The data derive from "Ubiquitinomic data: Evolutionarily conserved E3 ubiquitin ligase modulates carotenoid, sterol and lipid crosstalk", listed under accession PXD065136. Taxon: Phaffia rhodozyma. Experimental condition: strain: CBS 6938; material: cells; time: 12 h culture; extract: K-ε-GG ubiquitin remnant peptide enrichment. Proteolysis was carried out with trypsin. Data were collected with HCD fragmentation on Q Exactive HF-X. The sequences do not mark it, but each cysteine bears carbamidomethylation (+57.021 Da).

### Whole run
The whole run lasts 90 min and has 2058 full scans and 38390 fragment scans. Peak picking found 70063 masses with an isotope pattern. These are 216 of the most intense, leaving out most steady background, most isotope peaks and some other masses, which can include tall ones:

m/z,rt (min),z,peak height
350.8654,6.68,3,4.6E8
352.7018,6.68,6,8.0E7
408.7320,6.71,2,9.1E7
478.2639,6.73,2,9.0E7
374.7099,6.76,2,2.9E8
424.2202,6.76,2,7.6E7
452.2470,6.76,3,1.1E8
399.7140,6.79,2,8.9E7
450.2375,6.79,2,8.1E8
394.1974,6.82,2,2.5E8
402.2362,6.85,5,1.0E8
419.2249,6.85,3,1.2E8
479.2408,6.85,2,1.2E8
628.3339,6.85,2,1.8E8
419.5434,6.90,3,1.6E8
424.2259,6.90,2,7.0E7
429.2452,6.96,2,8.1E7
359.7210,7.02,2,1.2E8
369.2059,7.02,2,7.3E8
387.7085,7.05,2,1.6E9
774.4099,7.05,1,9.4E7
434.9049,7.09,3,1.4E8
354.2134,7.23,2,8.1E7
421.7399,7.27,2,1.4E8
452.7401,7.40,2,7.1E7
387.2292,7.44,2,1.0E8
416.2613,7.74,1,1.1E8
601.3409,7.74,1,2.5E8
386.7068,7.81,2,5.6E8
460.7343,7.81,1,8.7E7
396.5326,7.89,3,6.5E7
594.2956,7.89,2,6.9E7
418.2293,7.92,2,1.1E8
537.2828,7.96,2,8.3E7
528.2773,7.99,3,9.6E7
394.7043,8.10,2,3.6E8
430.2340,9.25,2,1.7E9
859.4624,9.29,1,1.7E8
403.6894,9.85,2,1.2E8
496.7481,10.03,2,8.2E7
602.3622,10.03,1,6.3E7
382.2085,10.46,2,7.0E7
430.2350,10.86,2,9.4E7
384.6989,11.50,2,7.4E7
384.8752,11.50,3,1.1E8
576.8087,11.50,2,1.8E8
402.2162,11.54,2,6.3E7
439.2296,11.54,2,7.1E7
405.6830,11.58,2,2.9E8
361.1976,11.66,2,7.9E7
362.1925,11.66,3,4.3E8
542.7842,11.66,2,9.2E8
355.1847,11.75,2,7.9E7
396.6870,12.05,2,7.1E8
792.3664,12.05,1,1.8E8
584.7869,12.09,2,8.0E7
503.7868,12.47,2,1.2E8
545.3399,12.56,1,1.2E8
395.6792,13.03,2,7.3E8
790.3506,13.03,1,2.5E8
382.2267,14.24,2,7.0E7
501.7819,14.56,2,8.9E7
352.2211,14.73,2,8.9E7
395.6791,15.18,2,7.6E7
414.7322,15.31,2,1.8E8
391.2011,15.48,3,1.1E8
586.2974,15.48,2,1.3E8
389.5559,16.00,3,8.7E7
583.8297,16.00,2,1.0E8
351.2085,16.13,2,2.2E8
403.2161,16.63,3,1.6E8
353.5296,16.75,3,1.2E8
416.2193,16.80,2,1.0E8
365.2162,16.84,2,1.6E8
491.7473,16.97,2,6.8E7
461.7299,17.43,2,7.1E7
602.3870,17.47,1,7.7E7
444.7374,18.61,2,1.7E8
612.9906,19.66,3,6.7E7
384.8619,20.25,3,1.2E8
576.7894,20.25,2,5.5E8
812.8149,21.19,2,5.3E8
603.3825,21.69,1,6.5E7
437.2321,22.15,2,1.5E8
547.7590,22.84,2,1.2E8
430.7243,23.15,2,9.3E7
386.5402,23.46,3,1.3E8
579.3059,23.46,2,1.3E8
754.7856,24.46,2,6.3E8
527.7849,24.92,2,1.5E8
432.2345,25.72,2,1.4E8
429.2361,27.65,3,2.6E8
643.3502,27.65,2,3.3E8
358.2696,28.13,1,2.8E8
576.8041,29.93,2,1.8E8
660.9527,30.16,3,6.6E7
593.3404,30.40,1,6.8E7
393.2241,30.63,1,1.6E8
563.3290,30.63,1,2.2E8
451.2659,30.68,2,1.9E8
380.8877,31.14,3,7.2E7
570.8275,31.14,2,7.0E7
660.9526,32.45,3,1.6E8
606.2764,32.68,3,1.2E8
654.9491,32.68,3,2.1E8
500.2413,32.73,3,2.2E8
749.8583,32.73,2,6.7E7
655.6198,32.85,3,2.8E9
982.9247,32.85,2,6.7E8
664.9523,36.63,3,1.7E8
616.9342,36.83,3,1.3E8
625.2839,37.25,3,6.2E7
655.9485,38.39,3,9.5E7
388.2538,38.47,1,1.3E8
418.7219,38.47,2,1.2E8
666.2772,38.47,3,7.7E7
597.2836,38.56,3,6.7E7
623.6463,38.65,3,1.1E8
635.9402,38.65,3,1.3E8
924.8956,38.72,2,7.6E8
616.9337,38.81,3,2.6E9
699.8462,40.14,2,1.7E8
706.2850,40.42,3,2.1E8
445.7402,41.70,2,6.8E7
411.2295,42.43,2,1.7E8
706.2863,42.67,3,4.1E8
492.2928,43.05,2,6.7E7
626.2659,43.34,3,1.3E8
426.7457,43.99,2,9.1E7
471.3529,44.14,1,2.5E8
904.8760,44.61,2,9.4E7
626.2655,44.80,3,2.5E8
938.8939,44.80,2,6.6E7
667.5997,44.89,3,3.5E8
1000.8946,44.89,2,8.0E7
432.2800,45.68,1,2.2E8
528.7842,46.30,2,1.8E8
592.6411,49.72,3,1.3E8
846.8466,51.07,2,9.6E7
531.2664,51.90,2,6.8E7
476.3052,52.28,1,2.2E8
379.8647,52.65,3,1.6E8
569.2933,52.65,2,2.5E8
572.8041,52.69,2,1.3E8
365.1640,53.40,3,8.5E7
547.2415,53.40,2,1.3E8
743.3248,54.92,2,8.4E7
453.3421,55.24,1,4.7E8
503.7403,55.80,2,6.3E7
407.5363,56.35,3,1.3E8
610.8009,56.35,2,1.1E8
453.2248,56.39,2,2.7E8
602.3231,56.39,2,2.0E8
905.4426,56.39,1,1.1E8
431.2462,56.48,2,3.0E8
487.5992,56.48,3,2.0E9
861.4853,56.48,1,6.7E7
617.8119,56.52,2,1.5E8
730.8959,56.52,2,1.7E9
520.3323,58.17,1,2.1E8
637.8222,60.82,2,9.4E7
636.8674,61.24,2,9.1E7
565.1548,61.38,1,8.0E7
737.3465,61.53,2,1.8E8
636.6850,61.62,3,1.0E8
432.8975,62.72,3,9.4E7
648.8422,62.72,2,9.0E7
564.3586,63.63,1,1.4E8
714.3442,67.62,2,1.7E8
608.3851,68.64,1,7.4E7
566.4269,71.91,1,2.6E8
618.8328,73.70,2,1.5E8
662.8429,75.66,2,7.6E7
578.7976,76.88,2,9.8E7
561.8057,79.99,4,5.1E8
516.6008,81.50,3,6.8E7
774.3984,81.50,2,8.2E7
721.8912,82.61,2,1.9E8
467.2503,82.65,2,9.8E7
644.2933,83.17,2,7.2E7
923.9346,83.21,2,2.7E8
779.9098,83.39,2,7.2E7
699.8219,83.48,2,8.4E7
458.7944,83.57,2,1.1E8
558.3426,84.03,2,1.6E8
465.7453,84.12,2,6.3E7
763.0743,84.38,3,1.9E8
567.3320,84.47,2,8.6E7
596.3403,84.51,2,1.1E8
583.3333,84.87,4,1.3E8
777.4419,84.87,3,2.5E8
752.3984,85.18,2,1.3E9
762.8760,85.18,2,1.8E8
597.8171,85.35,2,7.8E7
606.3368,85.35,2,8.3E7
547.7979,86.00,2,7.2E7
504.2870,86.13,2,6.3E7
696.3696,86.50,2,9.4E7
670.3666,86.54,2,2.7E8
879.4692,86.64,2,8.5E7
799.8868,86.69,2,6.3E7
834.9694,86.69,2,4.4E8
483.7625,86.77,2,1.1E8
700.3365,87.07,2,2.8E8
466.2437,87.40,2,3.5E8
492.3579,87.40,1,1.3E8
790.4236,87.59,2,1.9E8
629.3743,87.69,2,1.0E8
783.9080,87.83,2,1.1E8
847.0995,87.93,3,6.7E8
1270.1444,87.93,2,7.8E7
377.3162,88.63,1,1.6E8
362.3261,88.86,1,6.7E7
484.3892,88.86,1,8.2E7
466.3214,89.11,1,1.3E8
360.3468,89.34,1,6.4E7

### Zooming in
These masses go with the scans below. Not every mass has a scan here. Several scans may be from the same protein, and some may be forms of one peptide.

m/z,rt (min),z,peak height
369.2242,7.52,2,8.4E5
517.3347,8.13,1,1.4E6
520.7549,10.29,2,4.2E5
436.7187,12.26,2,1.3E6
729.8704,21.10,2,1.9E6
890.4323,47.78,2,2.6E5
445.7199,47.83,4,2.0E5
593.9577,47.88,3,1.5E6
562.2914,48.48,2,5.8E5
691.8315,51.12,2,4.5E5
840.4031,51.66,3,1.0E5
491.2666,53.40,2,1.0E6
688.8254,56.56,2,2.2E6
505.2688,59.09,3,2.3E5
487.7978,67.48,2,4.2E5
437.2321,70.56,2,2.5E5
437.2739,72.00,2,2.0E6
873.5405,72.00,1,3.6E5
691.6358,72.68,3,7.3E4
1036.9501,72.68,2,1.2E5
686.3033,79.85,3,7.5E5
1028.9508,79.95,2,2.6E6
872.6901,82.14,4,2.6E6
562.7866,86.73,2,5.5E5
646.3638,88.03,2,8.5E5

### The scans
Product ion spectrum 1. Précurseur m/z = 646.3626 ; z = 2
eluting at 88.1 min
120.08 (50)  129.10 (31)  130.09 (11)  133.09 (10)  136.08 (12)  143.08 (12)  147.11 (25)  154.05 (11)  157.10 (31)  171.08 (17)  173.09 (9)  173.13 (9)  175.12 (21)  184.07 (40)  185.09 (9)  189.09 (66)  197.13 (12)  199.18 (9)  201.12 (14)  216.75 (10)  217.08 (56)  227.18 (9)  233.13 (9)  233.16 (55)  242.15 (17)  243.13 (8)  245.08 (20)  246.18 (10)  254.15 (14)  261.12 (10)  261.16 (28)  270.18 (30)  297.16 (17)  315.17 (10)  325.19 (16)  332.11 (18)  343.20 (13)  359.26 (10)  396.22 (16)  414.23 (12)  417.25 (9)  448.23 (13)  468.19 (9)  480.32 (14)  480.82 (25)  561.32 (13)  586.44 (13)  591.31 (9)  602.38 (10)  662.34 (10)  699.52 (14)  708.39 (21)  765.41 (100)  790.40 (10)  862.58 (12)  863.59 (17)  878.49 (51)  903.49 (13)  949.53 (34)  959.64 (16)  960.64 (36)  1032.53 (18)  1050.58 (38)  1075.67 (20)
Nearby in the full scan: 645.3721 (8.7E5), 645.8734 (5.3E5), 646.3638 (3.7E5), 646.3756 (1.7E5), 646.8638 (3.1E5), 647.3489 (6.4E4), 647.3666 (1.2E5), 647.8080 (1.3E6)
Suggested sequence: AAVTALGFILCR 99%
Protein: 26S proteasome regulatory subunit RPN2 (A0A0F7SWE1, Phaffia rhodozyma)
Annotation: Imm-F 120.08 | b2 143.08 | y1 175.12 | b3 242.15 | b4-18 325.19 | b4 343.20 | b5-18 396.22 | b5 414.23 | y3 448.23 | y4 561.32 | y5 708.39 | y6 765.41 | y7 878.49 | y8 949.53 | y9 1050.58

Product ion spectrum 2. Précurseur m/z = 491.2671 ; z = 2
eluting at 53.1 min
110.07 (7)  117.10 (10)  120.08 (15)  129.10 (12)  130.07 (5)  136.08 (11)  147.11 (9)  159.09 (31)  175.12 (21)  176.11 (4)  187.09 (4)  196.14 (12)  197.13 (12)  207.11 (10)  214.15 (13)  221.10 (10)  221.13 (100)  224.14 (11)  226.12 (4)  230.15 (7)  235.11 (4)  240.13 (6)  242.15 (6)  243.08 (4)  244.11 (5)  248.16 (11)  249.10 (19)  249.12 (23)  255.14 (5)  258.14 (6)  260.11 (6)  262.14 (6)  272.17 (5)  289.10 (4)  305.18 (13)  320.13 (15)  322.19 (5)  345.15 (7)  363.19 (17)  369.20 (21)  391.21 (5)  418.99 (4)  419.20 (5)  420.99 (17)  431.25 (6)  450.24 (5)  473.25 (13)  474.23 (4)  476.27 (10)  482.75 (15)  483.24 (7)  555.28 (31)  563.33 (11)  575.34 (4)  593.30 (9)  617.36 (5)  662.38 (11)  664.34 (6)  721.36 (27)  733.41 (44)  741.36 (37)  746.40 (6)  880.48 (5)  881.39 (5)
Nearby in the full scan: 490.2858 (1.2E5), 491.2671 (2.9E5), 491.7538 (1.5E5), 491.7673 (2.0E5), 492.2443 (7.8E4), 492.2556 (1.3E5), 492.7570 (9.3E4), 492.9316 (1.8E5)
Suggested sequence: TFASVITDK 99%
Protein: 26S proteasome regulatory subunit RPN2 (A0A0F7SWE1, Phaffia rhodozyma)
Annotation: Imm-F 120.08 | y1-18 129.10 | y1 147.11 | a2 221.13 | int(ASV-18) 240.13 | b2 249.12 | int(ASV) 258.14 | y2 262.14 | y3 363.19 | y4 476.27 | p-17^2 482.75 | y5 575.34 | y6 662.38 | y7 733.41 | y8 880.48

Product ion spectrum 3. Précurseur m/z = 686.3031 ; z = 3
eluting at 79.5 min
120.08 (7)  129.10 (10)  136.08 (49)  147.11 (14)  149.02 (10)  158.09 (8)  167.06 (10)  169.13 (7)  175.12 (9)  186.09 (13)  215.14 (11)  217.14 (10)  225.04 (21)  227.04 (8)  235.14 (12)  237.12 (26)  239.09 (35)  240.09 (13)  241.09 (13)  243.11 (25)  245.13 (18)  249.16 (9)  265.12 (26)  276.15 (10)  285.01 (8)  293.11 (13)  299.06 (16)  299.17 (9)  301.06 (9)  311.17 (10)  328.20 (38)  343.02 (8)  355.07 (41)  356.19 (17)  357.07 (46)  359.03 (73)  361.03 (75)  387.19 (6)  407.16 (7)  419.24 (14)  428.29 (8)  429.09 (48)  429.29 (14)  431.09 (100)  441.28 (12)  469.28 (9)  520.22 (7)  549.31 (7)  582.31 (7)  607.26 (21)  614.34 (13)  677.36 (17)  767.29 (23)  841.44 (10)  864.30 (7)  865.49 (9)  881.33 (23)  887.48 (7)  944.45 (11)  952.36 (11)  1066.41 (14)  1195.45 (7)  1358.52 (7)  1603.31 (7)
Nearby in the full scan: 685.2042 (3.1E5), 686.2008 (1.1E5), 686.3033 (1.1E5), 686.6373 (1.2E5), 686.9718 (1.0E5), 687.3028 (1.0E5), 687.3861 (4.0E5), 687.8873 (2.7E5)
Suggested sequence: GGAGILMVYENANCSDEEK 99%
Protein: 26S proteasome regulatory subunit RPN2 (A0A0F7SWE1, Phaffia rhodozyma)
Annotation: y1-18 129.10 | Imm-Y 136.08 | y1 147.11 | a3 158.09 | b3 186.09 | b4 243.11 | y2 276.15 | int(GAGI) 299.17 | a5 328.20 | b5 356.19 | y3-18 387.19 | int(YEN) 407.16 | a6 441.28 | b6 469.28 | y4 520.22 | b7-18 582.31 | y5 607.26 | y6 767.29 | y7-17 864.30 | y7 881.33 | y8 952.36 | y9 1066.41 | y10 1195.45 | y11 1358.52

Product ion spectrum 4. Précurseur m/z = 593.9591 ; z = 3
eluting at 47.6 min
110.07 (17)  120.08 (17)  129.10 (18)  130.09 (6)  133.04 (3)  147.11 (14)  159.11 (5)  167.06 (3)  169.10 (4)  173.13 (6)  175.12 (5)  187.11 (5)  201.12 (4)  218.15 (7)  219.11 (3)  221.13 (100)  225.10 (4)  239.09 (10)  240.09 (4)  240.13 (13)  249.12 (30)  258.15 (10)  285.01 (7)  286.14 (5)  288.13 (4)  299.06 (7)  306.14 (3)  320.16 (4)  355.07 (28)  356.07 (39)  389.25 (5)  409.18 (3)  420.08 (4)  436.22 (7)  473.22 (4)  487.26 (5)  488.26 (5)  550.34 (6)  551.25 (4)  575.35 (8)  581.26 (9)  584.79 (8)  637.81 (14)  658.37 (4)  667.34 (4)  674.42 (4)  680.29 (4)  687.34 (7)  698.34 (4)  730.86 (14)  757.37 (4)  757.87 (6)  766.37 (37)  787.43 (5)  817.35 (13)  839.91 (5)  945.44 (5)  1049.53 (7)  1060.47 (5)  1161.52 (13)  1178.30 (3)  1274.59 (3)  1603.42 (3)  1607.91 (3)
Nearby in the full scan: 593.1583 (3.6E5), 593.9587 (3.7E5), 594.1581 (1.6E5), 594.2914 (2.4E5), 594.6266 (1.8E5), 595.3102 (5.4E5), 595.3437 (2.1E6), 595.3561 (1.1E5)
Against scan 2, this peptide measures about 798.34 Da heavier. The peaks in common include that scan's b2 and y1. Moved by the same mass: scan 2's y2 to 1060.47 (y9 here), y3 to 1161.52 (y10 here), y4 to 1274.59 (y11 here).
Suggested sequence: TFASVITDKHEDSMAK 99%
Protein: 26S proteasome regulatory subunit RPN2 (A0A0F7SWE1, Phaffia rhodozyma)
Annotation: Imm-H 110.07 | Imm-F 120.08 | y1-18 129.10 | y1-17 130.09 | y1 147.11 | int(SV-28) 159.11 | int(SV-18) 169.10 | int(SV) 187.11 | y2-17 201.12 | y2 218.15 | int(FA) 219.11 | a2 221.13 | int(ASV-18) 240.13 | b2 249.12 | int(ASV) 258.15 | int(FAS-18) 288.13 | int(FAS) 306.14 | b3 320.16 | y7^2 409.18 | y4 436.22 | y8^2 473.22 | y5 551.25 | y10^2 581.26 | y11^2 637.81 | y6 680.29 | y12^2 687.34 | y13^2 730.86 | y14-18^2 757.37 | y14-18^2+i 757.87 | y14^2 766.37 | y7 817.35 | y15^2 839.91 | y8 945.44 | y9 1060.47 | y10 1161.52 | y11 1274.59

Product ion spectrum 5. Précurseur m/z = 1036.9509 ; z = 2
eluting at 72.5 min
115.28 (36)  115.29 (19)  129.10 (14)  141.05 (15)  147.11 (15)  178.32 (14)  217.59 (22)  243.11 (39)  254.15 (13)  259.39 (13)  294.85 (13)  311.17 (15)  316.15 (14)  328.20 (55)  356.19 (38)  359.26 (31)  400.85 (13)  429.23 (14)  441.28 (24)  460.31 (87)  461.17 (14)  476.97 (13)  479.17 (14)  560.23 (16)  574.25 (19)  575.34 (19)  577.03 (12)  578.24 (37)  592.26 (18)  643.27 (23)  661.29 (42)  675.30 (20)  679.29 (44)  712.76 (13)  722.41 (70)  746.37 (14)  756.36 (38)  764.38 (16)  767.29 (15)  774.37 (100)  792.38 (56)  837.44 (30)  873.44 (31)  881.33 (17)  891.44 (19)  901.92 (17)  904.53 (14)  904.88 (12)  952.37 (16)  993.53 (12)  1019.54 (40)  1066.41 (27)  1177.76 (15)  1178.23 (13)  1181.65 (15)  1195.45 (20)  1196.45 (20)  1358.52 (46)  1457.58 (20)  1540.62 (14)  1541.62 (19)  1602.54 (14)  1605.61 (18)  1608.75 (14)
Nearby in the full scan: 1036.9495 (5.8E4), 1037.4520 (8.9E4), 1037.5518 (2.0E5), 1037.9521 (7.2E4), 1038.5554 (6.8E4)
Compared with scan 3, the neutral mass is about 16.00 Da heavier. Recurring here: scan 3's b5, y1, y6, y7, y8, y9, y10 and y11.
Suggested sequence: GGAGILM[Oxidation]VYENANCSDEEK 99%
Protein: 26S proteasome regulatory subunit RPN2 (A0A0F7SWE1, Phaffia rhodozyma)
Annotation: y1-18 129.10 | y1 147.11 | b4 243.11 | a5 328.20 | b5 356.19 | y6 767.29 | y7 881.33 | y8 952.37 | y9 1066.41 | y10 1195.45 | y10+i 1196.45 | y11 1358.52 | y12 1457.58 | y13-64 1540.62 | y13-64+i 1541.62

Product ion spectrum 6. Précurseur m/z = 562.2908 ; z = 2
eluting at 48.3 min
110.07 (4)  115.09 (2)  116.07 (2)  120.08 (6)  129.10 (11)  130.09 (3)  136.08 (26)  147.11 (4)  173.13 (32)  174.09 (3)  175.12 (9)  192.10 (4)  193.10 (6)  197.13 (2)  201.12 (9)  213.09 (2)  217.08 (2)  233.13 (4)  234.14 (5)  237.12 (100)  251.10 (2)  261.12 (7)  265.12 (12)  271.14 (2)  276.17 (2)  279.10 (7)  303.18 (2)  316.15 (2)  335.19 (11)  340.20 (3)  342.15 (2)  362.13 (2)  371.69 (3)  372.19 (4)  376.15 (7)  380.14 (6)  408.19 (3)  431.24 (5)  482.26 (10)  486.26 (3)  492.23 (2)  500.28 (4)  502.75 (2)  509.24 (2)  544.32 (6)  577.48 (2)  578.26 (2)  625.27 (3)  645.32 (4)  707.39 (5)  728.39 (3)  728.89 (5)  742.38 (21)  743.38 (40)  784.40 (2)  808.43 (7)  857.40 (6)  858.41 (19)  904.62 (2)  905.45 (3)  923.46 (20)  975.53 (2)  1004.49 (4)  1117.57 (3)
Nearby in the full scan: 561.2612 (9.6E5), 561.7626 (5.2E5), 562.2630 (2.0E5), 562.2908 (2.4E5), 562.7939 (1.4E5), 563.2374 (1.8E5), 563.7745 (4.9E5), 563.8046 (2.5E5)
Suggested sequence: SIDTYIQQR 99%
Protein: 26S proteasome regulatory subunit RPN2 (A0A0F7SWE1, Phaffia rhodozyma)
Annotation: Imm-Y 136.08 | a2 173.13 | y1 175.12 | b2 201.12 | y2 303.18 | b3 316.15 | y3 431.24 | y4 544.32 | y5 707.39 | y6 808.43 | y7-18 905.45 | y7 923.46
Looks chimeric with: TYDPYFTSK, 2+, precursor 561.26. Ions: y1 147.11 | y2 234.14 | b2 265.12 | y3 335.19 | b3 380.14 | y4 482.26 | y5 645.32 | y6 742.38 | y7 857.40

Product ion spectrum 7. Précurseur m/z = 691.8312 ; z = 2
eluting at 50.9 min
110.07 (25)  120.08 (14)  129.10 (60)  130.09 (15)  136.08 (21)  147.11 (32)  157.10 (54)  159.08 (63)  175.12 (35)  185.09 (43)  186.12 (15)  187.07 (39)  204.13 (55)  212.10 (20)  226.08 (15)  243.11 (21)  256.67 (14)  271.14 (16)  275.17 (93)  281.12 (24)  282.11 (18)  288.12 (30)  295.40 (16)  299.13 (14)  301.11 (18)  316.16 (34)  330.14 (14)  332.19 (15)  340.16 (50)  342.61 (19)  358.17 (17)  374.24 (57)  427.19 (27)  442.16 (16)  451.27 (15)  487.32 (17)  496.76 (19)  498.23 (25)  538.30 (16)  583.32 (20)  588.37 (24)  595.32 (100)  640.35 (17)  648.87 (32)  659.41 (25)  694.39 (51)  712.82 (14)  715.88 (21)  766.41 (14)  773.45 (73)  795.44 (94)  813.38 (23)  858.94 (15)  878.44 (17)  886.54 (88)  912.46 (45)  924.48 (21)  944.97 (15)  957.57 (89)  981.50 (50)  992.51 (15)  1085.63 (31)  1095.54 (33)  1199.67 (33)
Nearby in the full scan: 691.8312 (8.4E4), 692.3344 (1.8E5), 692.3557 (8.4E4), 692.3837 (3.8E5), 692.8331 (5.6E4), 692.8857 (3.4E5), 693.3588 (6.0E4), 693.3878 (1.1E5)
Suggested sequence: TGENGETVGSYLR 99%
Protein: 26S proteasome regulatory subunit RPN2 (A0A0F7SWE1, Phaffia rhodozyma)
Annotation: Imm-Y 136.08 | b2 159.08 | y1 175.12 | b3 288.12 | int(GEN) 301.11 | b5-17 442.16 | y3 451.27 | y4 538.30 | y5 595.32 | y6 694.39 | y7 795.44 | y8 924.48 | y9 981.50 | y10 1095.54
Looks chimeric with: SPNQALNATIVAGK, 2+, precursor 692.38. Ions: y1 147.11 | b2 185.09 | y2 204.13 | y3 275.17 | b3 299.13 | y4 374.24 | b4 427.19 | y5 487.32 | b5 498.23 | y6 588.37 | y7 659.41 | y8 773.45 | y9 886.54 | y10 957.57 | y11 1085.63 | y12 1199.67

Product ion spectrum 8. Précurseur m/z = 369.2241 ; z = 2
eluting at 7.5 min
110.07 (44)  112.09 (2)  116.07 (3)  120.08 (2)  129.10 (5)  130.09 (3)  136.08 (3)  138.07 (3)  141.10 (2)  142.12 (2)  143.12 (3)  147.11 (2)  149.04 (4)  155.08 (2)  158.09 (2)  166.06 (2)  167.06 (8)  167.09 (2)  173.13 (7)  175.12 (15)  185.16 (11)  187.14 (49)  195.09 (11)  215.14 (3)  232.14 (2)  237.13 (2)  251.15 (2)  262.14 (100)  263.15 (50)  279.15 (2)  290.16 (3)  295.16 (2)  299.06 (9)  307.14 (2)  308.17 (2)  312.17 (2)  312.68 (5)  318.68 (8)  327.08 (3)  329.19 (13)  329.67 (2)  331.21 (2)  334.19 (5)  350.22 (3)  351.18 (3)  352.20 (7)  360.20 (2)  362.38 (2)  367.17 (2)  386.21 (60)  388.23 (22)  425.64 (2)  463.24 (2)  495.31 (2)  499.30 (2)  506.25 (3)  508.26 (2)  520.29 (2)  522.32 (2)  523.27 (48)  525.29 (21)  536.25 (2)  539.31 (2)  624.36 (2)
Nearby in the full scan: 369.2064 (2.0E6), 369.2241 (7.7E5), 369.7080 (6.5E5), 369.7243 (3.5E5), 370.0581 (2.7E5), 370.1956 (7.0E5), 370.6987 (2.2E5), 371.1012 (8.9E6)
Suggested sequence: LVHGGVR 99%
Protein: Glycerol-3-phosphate dehydrogenase (A0A0F7SFM7, Phaffia rhodozyma)
Annotation: Imm-H 110.07 | Imm-R-17 112.09 | y1-17 158.09 | y1 175.12 | a2 185.16 | y5^2 263.15 | y6^2 312.68 | y3 331.21 | b3 350.22 | int(VHGG) 351.18 | y4 388.23 | y5-17 508.26 | y5 525.29 | y6 624.36
Looks chimeric with: TIHGPGR, 2+, precursor 369.21. Ions: b2 215.14 | y2 232.14 | y3 329.19 | b3 352.20 | y4 386.21 | y5 523.27

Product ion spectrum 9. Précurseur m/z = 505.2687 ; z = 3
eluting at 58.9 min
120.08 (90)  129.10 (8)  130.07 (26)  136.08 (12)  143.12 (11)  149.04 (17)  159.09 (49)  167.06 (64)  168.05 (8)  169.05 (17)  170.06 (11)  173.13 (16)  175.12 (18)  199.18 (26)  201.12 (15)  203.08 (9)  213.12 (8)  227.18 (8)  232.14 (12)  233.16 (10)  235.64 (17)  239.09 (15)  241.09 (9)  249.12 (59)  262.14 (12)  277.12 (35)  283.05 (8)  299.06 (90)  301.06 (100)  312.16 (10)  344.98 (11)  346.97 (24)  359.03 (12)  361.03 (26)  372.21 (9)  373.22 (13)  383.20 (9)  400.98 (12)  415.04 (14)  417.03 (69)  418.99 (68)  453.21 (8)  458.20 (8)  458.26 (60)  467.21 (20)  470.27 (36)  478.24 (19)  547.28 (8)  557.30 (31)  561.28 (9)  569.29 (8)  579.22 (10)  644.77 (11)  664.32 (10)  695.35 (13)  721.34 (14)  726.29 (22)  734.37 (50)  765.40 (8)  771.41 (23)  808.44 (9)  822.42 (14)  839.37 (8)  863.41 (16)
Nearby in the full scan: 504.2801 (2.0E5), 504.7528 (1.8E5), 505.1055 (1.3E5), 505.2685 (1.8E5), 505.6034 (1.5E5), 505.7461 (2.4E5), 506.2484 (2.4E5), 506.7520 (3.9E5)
Suggested sequence: YSRPGPLWSPPTR 90%
Protein: Glycerol-3-phosphate dehydrogenase (A0A0F7SFM7, Phaffia rhodozyma)
Annotation: Imm-Y 136.08 | Imm-W 159.09 | y1 175.12 | y4^2 235.64 | y3 373.22 | y4 470.27 | y5 557.30 | b5 561.28 | b7 771.41

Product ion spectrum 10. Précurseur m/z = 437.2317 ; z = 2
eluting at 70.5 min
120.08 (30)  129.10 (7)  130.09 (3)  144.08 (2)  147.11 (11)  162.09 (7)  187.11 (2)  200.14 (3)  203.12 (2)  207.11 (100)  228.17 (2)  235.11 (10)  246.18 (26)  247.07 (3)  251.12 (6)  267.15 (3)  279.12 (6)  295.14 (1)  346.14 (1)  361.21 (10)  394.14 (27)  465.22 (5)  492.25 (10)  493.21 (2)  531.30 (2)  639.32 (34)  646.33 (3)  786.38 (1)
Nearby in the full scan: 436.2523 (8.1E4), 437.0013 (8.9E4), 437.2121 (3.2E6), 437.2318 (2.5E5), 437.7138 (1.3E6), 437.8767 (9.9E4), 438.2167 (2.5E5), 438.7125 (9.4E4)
Suggested sequence: NLDWLGR 90%
Protein: 26S proteasome regulatory subunit RPN2 (A0A0F7SWE1, Phaffia rhodozyma)
Annotation: a2 200.14 | y4 531.30 | y5 646.33

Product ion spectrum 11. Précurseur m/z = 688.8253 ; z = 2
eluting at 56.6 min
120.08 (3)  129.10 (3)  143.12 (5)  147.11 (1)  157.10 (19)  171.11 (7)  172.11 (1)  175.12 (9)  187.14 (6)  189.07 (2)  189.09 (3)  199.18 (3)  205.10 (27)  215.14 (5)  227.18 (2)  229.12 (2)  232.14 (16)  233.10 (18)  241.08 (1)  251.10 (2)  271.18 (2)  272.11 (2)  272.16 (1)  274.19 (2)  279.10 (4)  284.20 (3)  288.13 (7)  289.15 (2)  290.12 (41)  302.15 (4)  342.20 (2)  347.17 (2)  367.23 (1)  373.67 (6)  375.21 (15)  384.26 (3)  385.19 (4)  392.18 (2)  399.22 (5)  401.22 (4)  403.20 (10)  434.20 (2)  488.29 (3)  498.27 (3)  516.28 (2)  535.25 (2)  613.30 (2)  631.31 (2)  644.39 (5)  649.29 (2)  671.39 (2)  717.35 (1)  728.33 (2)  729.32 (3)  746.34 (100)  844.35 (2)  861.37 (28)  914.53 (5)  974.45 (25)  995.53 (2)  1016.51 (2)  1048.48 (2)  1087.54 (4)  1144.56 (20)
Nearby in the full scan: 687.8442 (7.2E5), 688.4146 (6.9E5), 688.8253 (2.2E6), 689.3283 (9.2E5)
Suggested sequence: TMGLLDPNTSDGR 99%
Protein: Glycerol-3-phosphate dehydrogenase (A0A0F7SFM7, Phaffia rhodozyma)
Annotation: int(GL-28) 143.12 | int(GL) 171.11 | y1 175.12 | int(MG) 189.07 | int(TS) 189.09 | int(LL-28) 199.18 | a2 205.10 | int(LL) 227.18 | int(LD) 229.12 | y2 232.14 | b2 233.10 | b3-18 272.11 | int(GLL) 284.20 | b3 290.12 | int(MGL) 302.15 | int(LLD) 342.20 | y3 347.17 | y7^2 373.67 | a4 375.21 | b4-18 385.19 | int(GLLD) 399.22 | b4 403.20 | y4 434.20 | a5 488.29 | b5-18 498.27 | b5 516.28 | y5 535.25 | b6-18 613.30 | b6 631.31 | y6 649.29 | y7-18 728.33 | y7-17 729.32 | y7 746.34 | y8-17 844.35 | y8 861.37 | y9 974.45 | y10 1087.54 | y11 1144.56

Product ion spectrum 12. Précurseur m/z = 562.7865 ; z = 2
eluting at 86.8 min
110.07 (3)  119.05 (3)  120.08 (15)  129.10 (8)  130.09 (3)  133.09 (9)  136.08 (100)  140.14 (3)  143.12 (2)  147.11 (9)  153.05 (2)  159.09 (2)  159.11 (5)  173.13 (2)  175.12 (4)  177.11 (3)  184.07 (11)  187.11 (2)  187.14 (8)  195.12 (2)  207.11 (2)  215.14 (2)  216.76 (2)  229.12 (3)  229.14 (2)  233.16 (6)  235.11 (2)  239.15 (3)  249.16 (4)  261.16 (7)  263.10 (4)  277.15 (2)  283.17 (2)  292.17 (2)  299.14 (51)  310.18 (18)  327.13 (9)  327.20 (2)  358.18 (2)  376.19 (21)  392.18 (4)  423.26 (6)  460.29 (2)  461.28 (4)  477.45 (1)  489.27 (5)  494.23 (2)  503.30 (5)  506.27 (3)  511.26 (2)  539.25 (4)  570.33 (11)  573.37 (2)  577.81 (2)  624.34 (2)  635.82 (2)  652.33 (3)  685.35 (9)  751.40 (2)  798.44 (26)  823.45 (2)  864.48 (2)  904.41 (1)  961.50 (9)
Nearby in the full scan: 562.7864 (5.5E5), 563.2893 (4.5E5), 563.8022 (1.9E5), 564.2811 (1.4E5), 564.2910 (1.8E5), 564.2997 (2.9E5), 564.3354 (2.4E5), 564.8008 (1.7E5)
Suggested sequence: YYLDFLYK 99%
Protein: 26S proteasome regulatory subunit RPN2 (A0A0F7SWE1, Phaffia rhodozyma)
Annotation: Imm-F 120.08 | y1-18 129.10 | y1-17 130.09 | Imm-Y 136.08 | y1 147.11 | int(LD) 229.12 | int(FL-28) 233.16 | int(DF-28) 235.11 | int(FL) 261.16 | int(DF) 263.10 | y4-17^2 277.15 | y2-18 292.17 | a2 299.14 | y2 310.18 | b2 327.13 | int(LDF) 376.19 | int(YLD) 392.18 | y3 423.26 | int(LDFL) 489.27 | int(YLDF) 539.25 | y4 570.33 | y5 685.35 | y6 798.44 | y7 961.50

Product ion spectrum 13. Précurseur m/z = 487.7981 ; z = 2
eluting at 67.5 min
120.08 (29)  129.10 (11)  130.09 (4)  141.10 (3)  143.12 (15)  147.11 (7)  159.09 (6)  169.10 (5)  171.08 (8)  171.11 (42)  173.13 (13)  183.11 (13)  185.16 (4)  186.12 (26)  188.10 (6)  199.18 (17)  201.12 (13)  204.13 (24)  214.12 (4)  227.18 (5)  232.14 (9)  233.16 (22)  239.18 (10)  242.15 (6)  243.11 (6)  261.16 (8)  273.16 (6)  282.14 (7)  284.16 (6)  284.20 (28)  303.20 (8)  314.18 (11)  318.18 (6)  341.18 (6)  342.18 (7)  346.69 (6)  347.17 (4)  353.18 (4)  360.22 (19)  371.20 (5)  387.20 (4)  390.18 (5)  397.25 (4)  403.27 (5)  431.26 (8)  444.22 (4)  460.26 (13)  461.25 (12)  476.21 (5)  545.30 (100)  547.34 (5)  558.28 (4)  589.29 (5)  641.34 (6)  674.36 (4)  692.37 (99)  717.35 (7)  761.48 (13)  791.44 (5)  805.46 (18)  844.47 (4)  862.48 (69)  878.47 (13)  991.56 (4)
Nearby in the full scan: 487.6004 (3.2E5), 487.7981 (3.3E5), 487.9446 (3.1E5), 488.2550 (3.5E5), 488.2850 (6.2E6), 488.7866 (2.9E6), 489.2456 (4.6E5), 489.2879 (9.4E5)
Suggested sequence: NVTISLLSK 35%
Protein: 26S proteasome regulatory subunit RPN2 (A0A0F7SWE1, Phaffia rhodozyma), if the peptide is right
Annotation: y1-18 129.10 | y1-17 130.09 | y1 147.11 | a2 186.12 | b2 214.12 | y5 547.34 | y7 761.48

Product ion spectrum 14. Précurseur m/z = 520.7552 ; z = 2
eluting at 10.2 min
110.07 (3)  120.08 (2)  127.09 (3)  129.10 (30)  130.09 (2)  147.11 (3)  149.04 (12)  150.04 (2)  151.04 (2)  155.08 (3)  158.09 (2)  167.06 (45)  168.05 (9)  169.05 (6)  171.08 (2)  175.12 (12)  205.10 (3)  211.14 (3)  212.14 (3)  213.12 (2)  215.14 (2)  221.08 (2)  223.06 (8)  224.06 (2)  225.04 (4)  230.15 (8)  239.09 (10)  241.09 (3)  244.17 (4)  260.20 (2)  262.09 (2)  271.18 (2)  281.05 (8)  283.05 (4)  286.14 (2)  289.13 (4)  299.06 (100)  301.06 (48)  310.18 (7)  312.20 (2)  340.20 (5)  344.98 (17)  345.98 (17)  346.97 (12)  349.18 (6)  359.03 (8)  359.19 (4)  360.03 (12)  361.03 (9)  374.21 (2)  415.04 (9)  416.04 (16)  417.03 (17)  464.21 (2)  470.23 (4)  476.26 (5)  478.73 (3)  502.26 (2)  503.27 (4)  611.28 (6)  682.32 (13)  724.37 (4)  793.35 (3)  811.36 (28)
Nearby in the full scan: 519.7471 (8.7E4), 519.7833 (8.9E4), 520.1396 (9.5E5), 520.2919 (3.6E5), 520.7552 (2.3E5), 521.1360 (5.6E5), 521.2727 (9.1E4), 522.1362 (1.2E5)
Suggested sequence: TKEAFDSSR 99%
Protein: 26S proteasome regulatory subunit RPN2 (A0A0F7SWE1, Phaffia rhodozyma)
Annotation: Imm-F 120.08 | y1-17 158.09 | y1 175.12 | b2-18 212.14 | b2-17 213.12 | b2 230.15 | y3 349.18 | b3 359.19 | y4 464.21 | y8^2 470.23 | y5 611.28 | y6 682.32 | y7-18 793.35 | y7 811.36

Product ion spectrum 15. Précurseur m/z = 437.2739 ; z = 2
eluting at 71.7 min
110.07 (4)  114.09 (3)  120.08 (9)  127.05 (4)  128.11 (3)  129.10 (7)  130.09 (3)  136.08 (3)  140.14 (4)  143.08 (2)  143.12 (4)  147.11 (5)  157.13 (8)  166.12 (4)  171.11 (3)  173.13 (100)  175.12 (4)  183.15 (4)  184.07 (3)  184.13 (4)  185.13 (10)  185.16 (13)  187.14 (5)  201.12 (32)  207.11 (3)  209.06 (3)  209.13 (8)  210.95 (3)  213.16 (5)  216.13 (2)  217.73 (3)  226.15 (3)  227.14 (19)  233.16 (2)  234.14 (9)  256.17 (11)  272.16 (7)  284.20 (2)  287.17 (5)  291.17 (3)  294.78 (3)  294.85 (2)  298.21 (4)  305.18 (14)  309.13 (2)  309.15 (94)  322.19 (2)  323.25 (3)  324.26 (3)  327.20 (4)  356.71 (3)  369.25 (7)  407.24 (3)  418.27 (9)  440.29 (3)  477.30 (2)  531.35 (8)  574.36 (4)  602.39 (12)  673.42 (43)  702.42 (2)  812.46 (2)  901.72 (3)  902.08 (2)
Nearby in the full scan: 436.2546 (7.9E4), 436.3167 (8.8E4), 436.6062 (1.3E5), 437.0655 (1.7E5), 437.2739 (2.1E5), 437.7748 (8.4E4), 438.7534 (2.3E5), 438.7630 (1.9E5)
Suggested sequence: SLAALLASK 99%
Protein: 26S proteasome regulatory subunit RPN2 (A0A0F7SWE1, Phaffia rhodozyma)
Annotation: y1-18 129.10 | y1-17 130.09 | int(AA) 143.08 | y1 147.11 | int(LA-28) 157.13 | a2 173.13 | int(LA) 185.13 | b2 201.12 | y2-18 216.13 | y2 234.14 | int(LAA) 256.17 | b3 272.16 | y3-18 287.17 | int(ALL) 298.21 | y3 305.18 | int(LAAL) 369.25 | y4 418.27 | y5 531.35 | y6 602.39 | y7 673.42

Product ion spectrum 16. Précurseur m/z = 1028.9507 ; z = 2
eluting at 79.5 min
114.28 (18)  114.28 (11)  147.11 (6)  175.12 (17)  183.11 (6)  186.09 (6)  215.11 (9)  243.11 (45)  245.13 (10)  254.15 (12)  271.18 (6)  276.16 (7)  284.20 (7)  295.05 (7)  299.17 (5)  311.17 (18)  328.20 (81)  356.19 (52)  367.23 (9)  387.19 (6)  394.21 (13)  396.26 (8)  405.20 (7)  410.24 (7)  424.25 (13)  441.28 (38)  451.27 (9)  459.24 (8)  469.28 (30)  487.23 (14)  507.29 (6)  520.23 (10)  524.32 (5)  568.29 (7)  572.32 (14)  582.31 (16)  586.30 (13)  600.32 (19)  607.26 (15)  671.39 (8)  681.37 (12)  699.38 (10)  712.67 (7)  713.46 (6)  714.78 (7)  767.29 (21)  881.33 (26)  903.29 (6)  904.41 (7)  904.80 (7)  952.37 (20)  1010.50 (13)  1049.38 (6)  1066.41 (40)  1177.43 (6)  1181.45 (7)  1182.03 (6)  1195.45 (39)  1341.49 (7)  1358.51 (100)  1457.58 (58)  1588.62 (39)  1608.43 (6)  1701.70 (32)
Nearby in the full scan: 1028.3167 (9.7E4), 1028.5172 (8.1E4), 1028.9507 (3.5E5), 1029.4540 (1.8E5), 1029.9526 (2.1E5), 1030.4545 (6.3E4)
The same neutral mass as scan 3, in a different charge state and at about the same time. Recurring here: that scan's y4, y5, y6, y7, y8, y9, y10 and y11.
Suggested sequence: GGAGILMVYENANCSDEEK 99%
Protein: 26S proteasome regulatory subunit RPN2 (A0A0F7SWE1, Phaffia rhodozyma)
Annotation: y1 147.11 | b3 186.09 | a4 215.11 | b4 243.11 | int(LM) 245.13 | y2 276.16 | int(GIL) 284.20 | int(GAGI) 299.17 | a5 328.20 | b5 356.19 | y3-18 387.19 | y3 405.20 | a6 441.28 | b6-18 451.27 | b6 469.28 | y4 520.23 | a7 572.32 | b7-18 582.31 | b7 600.32 | y5 607.26 | a8 671.39 | b8-18 681.37 | b8 699.38 | y6 767.29 | y7 881.33 | y8 952.37 | y9-17 1049.38 | y9 1066.41 | y10-18 1177.43 | y10 1195.45 | y11-17 1341.49 | y11 1358.51 | y12 1457.58 | y13 1588.62 | y14 1701.70

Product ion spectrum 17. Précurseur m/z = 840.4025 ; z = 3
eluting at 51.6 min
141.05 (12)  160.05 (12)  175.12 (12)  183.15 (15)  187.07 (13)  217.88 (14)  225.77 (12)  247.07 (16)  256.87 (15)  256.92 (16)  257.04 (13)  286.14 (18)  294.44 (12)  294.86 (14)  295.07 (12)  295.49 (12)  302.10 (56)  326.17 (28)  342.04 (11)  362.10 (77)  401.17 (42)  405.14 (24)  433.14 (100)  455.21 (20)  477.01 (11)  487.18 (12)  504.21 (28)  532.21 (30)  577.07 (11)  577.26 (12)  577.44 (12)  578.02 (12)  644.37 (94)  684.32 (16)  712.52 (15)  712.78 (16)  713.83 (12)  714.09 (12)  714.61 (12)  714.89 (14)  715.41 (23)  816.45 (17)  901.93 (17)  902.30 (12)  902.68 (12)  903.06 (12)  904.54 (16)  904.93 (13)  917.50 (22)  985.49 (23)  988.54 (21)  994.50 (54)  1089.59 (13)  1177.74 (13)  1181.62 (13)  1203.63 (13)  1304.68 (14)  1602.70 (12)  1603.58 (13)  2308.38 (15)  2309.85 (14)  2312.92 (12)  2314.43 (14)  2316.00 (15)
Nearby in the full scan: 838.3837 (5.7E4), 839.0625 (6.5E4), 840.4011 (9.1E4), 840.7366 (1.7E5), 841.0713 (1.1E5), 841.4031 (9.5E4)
Suggested sequence: MDDAVPIDESAATNTATTAPASK[GG]K 85%; MDDAVPIDESAATNTATTAPASKK[GG] 10%
Protein: 26S proteasome regulatory subunit RPN2 (A0A0F7SWE1, Phaffia rhodozyma)
Annotation, assuming the first: int(DA) 187.07 | b2 247.07 | int(DAV) 286.14 | int(DDA) 302.10 | int(PID) 326.17 | b3 362.10 | int(DDAV) 401.17 | a4 405.14 | b4 433.14 | int(PIDE) 455.21 | a5 504.21 | b5 532.21 | y5 644.37 | y6 715.41 | y7 816.45 | y8 917.50 | y19-18^2 985.49 | y9 988.54 | y19^2 994.50 | y10 1089.59 | y11 1203.63 | y12 1304.68 | b16 1602.70

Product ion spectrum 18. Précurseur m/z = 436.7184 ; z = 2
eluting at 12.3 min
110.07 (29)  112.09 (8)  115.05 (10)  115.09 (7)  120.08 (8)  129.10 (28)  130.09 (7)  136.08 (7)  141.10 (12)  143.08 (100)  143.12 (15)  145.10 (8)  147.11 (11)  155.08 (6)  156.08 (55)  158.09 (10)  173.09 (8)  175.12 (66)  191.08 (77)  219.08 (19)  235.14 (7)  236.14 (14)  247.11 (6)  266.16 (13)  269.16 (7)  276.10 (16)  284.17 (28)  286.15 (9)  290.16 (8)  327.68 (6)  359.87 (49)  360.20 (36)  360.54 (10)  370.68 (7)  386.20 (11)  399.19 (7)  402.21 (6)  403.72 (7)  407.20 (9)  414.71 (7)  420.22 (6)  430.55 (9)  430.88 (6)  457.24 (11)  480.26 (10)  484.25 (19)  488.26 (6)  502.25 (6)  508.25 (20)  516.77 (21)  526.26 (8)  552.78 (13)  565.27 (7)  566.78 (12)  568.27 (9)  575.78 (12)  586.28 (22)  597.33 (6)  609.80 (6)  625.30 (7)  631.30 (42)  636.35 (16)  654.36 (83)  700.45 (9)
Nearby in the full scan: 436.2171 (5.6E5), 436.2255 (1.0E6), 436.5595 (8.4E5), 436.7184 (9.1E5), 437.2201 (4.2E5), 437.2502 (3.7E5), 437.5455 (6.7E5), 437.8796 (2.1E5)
Suggested sequence: SMGLAEHK 99%
Protein: Glycerol-3-phosphate dehydrogenase (A0A0F7SFM7, Phaffia rhodozyma)
Annotation: Imm-H 110.07 | y1-18 129.10 | y1-17 130.09 | y1 147.11 | a2 191.08 | b2 219.08 | y2-18 266.16 | b3 276.10 | y2 284.17 | y6^2 327.68 | y4 484.25 | y5 597.33 | y6-18 636.35 | y6 654.36

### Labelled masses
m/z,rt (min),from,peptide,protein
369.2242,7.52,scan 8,LVHGGVR,Glycerol-3-phosphate dehydrogenase (A0A0F7SFM7)
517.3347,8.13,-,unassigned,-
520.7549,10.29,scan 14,TKEAFDSSR,26S proteasome regulatory subunit RPN2 (A0A0F7SWE1)
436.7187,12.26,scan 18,SMGLAEHK,Glycerol-3-phosphate dehydrogenase (A0A0F7SFM7)
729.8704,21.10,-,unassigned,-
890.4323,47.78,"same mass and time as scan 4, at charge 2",TFASVITDKHEDSMAK,26S proteasome regulatory subunit RPN2 (A0A0F7SWE1)
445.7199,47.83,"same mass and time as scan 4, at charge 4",TFASVITDKHEDSMAK,26S proteasome regulatory subunit RPN2 (A0A0F7SWE1)
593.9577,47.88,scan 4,TFASVITDKHEDSMAK,26S proteasome regulatory subunit RPN2 (A0A0F7SWE1)
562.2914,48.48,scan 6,SIDTYIQQR,26S proteasome regulatory subunit RPN2 (A0A0F7SWE1)
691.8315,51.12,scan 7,TGENGETVGSYLR,26S proteasome regulatory subunit RPN2 (A0A0F7SWE1)
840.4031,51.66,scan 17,MDDAVPIDESAATNTATTAPASK[GG]K (site uncertain),26S proteasome regulatory subunit RPN2 (A0A0F7SWE1)
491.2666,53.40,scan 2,TFASVITDK,26S proteasome regulatory subunit RPN2 (A0A0F7SWE1)
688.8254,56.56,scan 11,TMGLLDPNTSDGR,Glycerol-3-phosphate dehydrogenase (A0A0F7SFM7)
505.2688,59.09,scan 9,YSRPGPLWSPPTR,Glycerol-3-phosphate dehydrogenase (A0A0F7SFM7)
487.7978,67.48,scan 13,NVTISLLSK (only a guess),"26S proteasome regulatory subunit RPN2 (A0A0F7SWE1), if the peptide is right"
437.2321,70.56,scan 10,NLDWLGR,26S proteasome regulatory subunit RPN2 (A0A0F7SWE1)
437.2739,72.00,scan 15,SLAALLASK,26S proteasome regulatory subunit RPN2 (A0A0F7SWE1)
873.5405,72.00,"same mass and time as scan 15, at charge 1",SLAALLASK,26S proteasome regulatory subunit RPN2 (A0A0F7SWE1)
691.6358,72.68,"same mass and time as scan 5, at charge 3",GGAGILM[Oxidation]VYENANCSDEEK,26S proteasome regulatory subunit RPN2 (A0A0F7SWE1)
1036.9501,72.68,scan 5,GGAGILM[Oxidation]VYENANCSDEEK,26S proteasome regulatory subunit RPN2 (A0A0F7SWE1)
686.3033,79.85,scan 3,GGAGILMVYENANCSDEEK,26S proteasome regulatory subunit RPN2 (A0A0F7SWE1)
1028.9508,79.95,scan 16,GGAGILMVYENANCSDEEK,26S proteasome regulatory subunit RPN2 (A0A0F7SWE1)
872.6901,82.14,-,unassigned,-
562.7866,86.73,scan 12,YYLDFLYK,26S proteasome regulatory subunit RPN2 (A0A0F7SWE1)
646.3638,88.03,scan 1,AAVTALGFILCR,26S proteasome regulatory subunit RPN2 (A0A0F7SWE1)

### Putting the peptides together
- Scans 1, 2, 3, 4, 5, 6, 7, 10, 12, 14, 15, 16 and 17: 11 peptides of 26S proteasome regulatory subunit RPN2 (A0A0F7SWE1, Phaffia rhodozyma). These scans cover residues 66-74, 122-130, 352-359, 371-379, 407-413, 482-494, 650-661, 745-760, 909-932 and 990-1008 of its 1075 residues. Scan 13 may belong here too.
- Scans 8, 9, 11 and 18: 4 peptides of Glycerol-3-phosphate dehydrogenase (A0A0F7SFM7, Phaffia rhodozyma). These scans cover residues 50-62, 133-139, 342-354 and 618-625 of its 764 residues.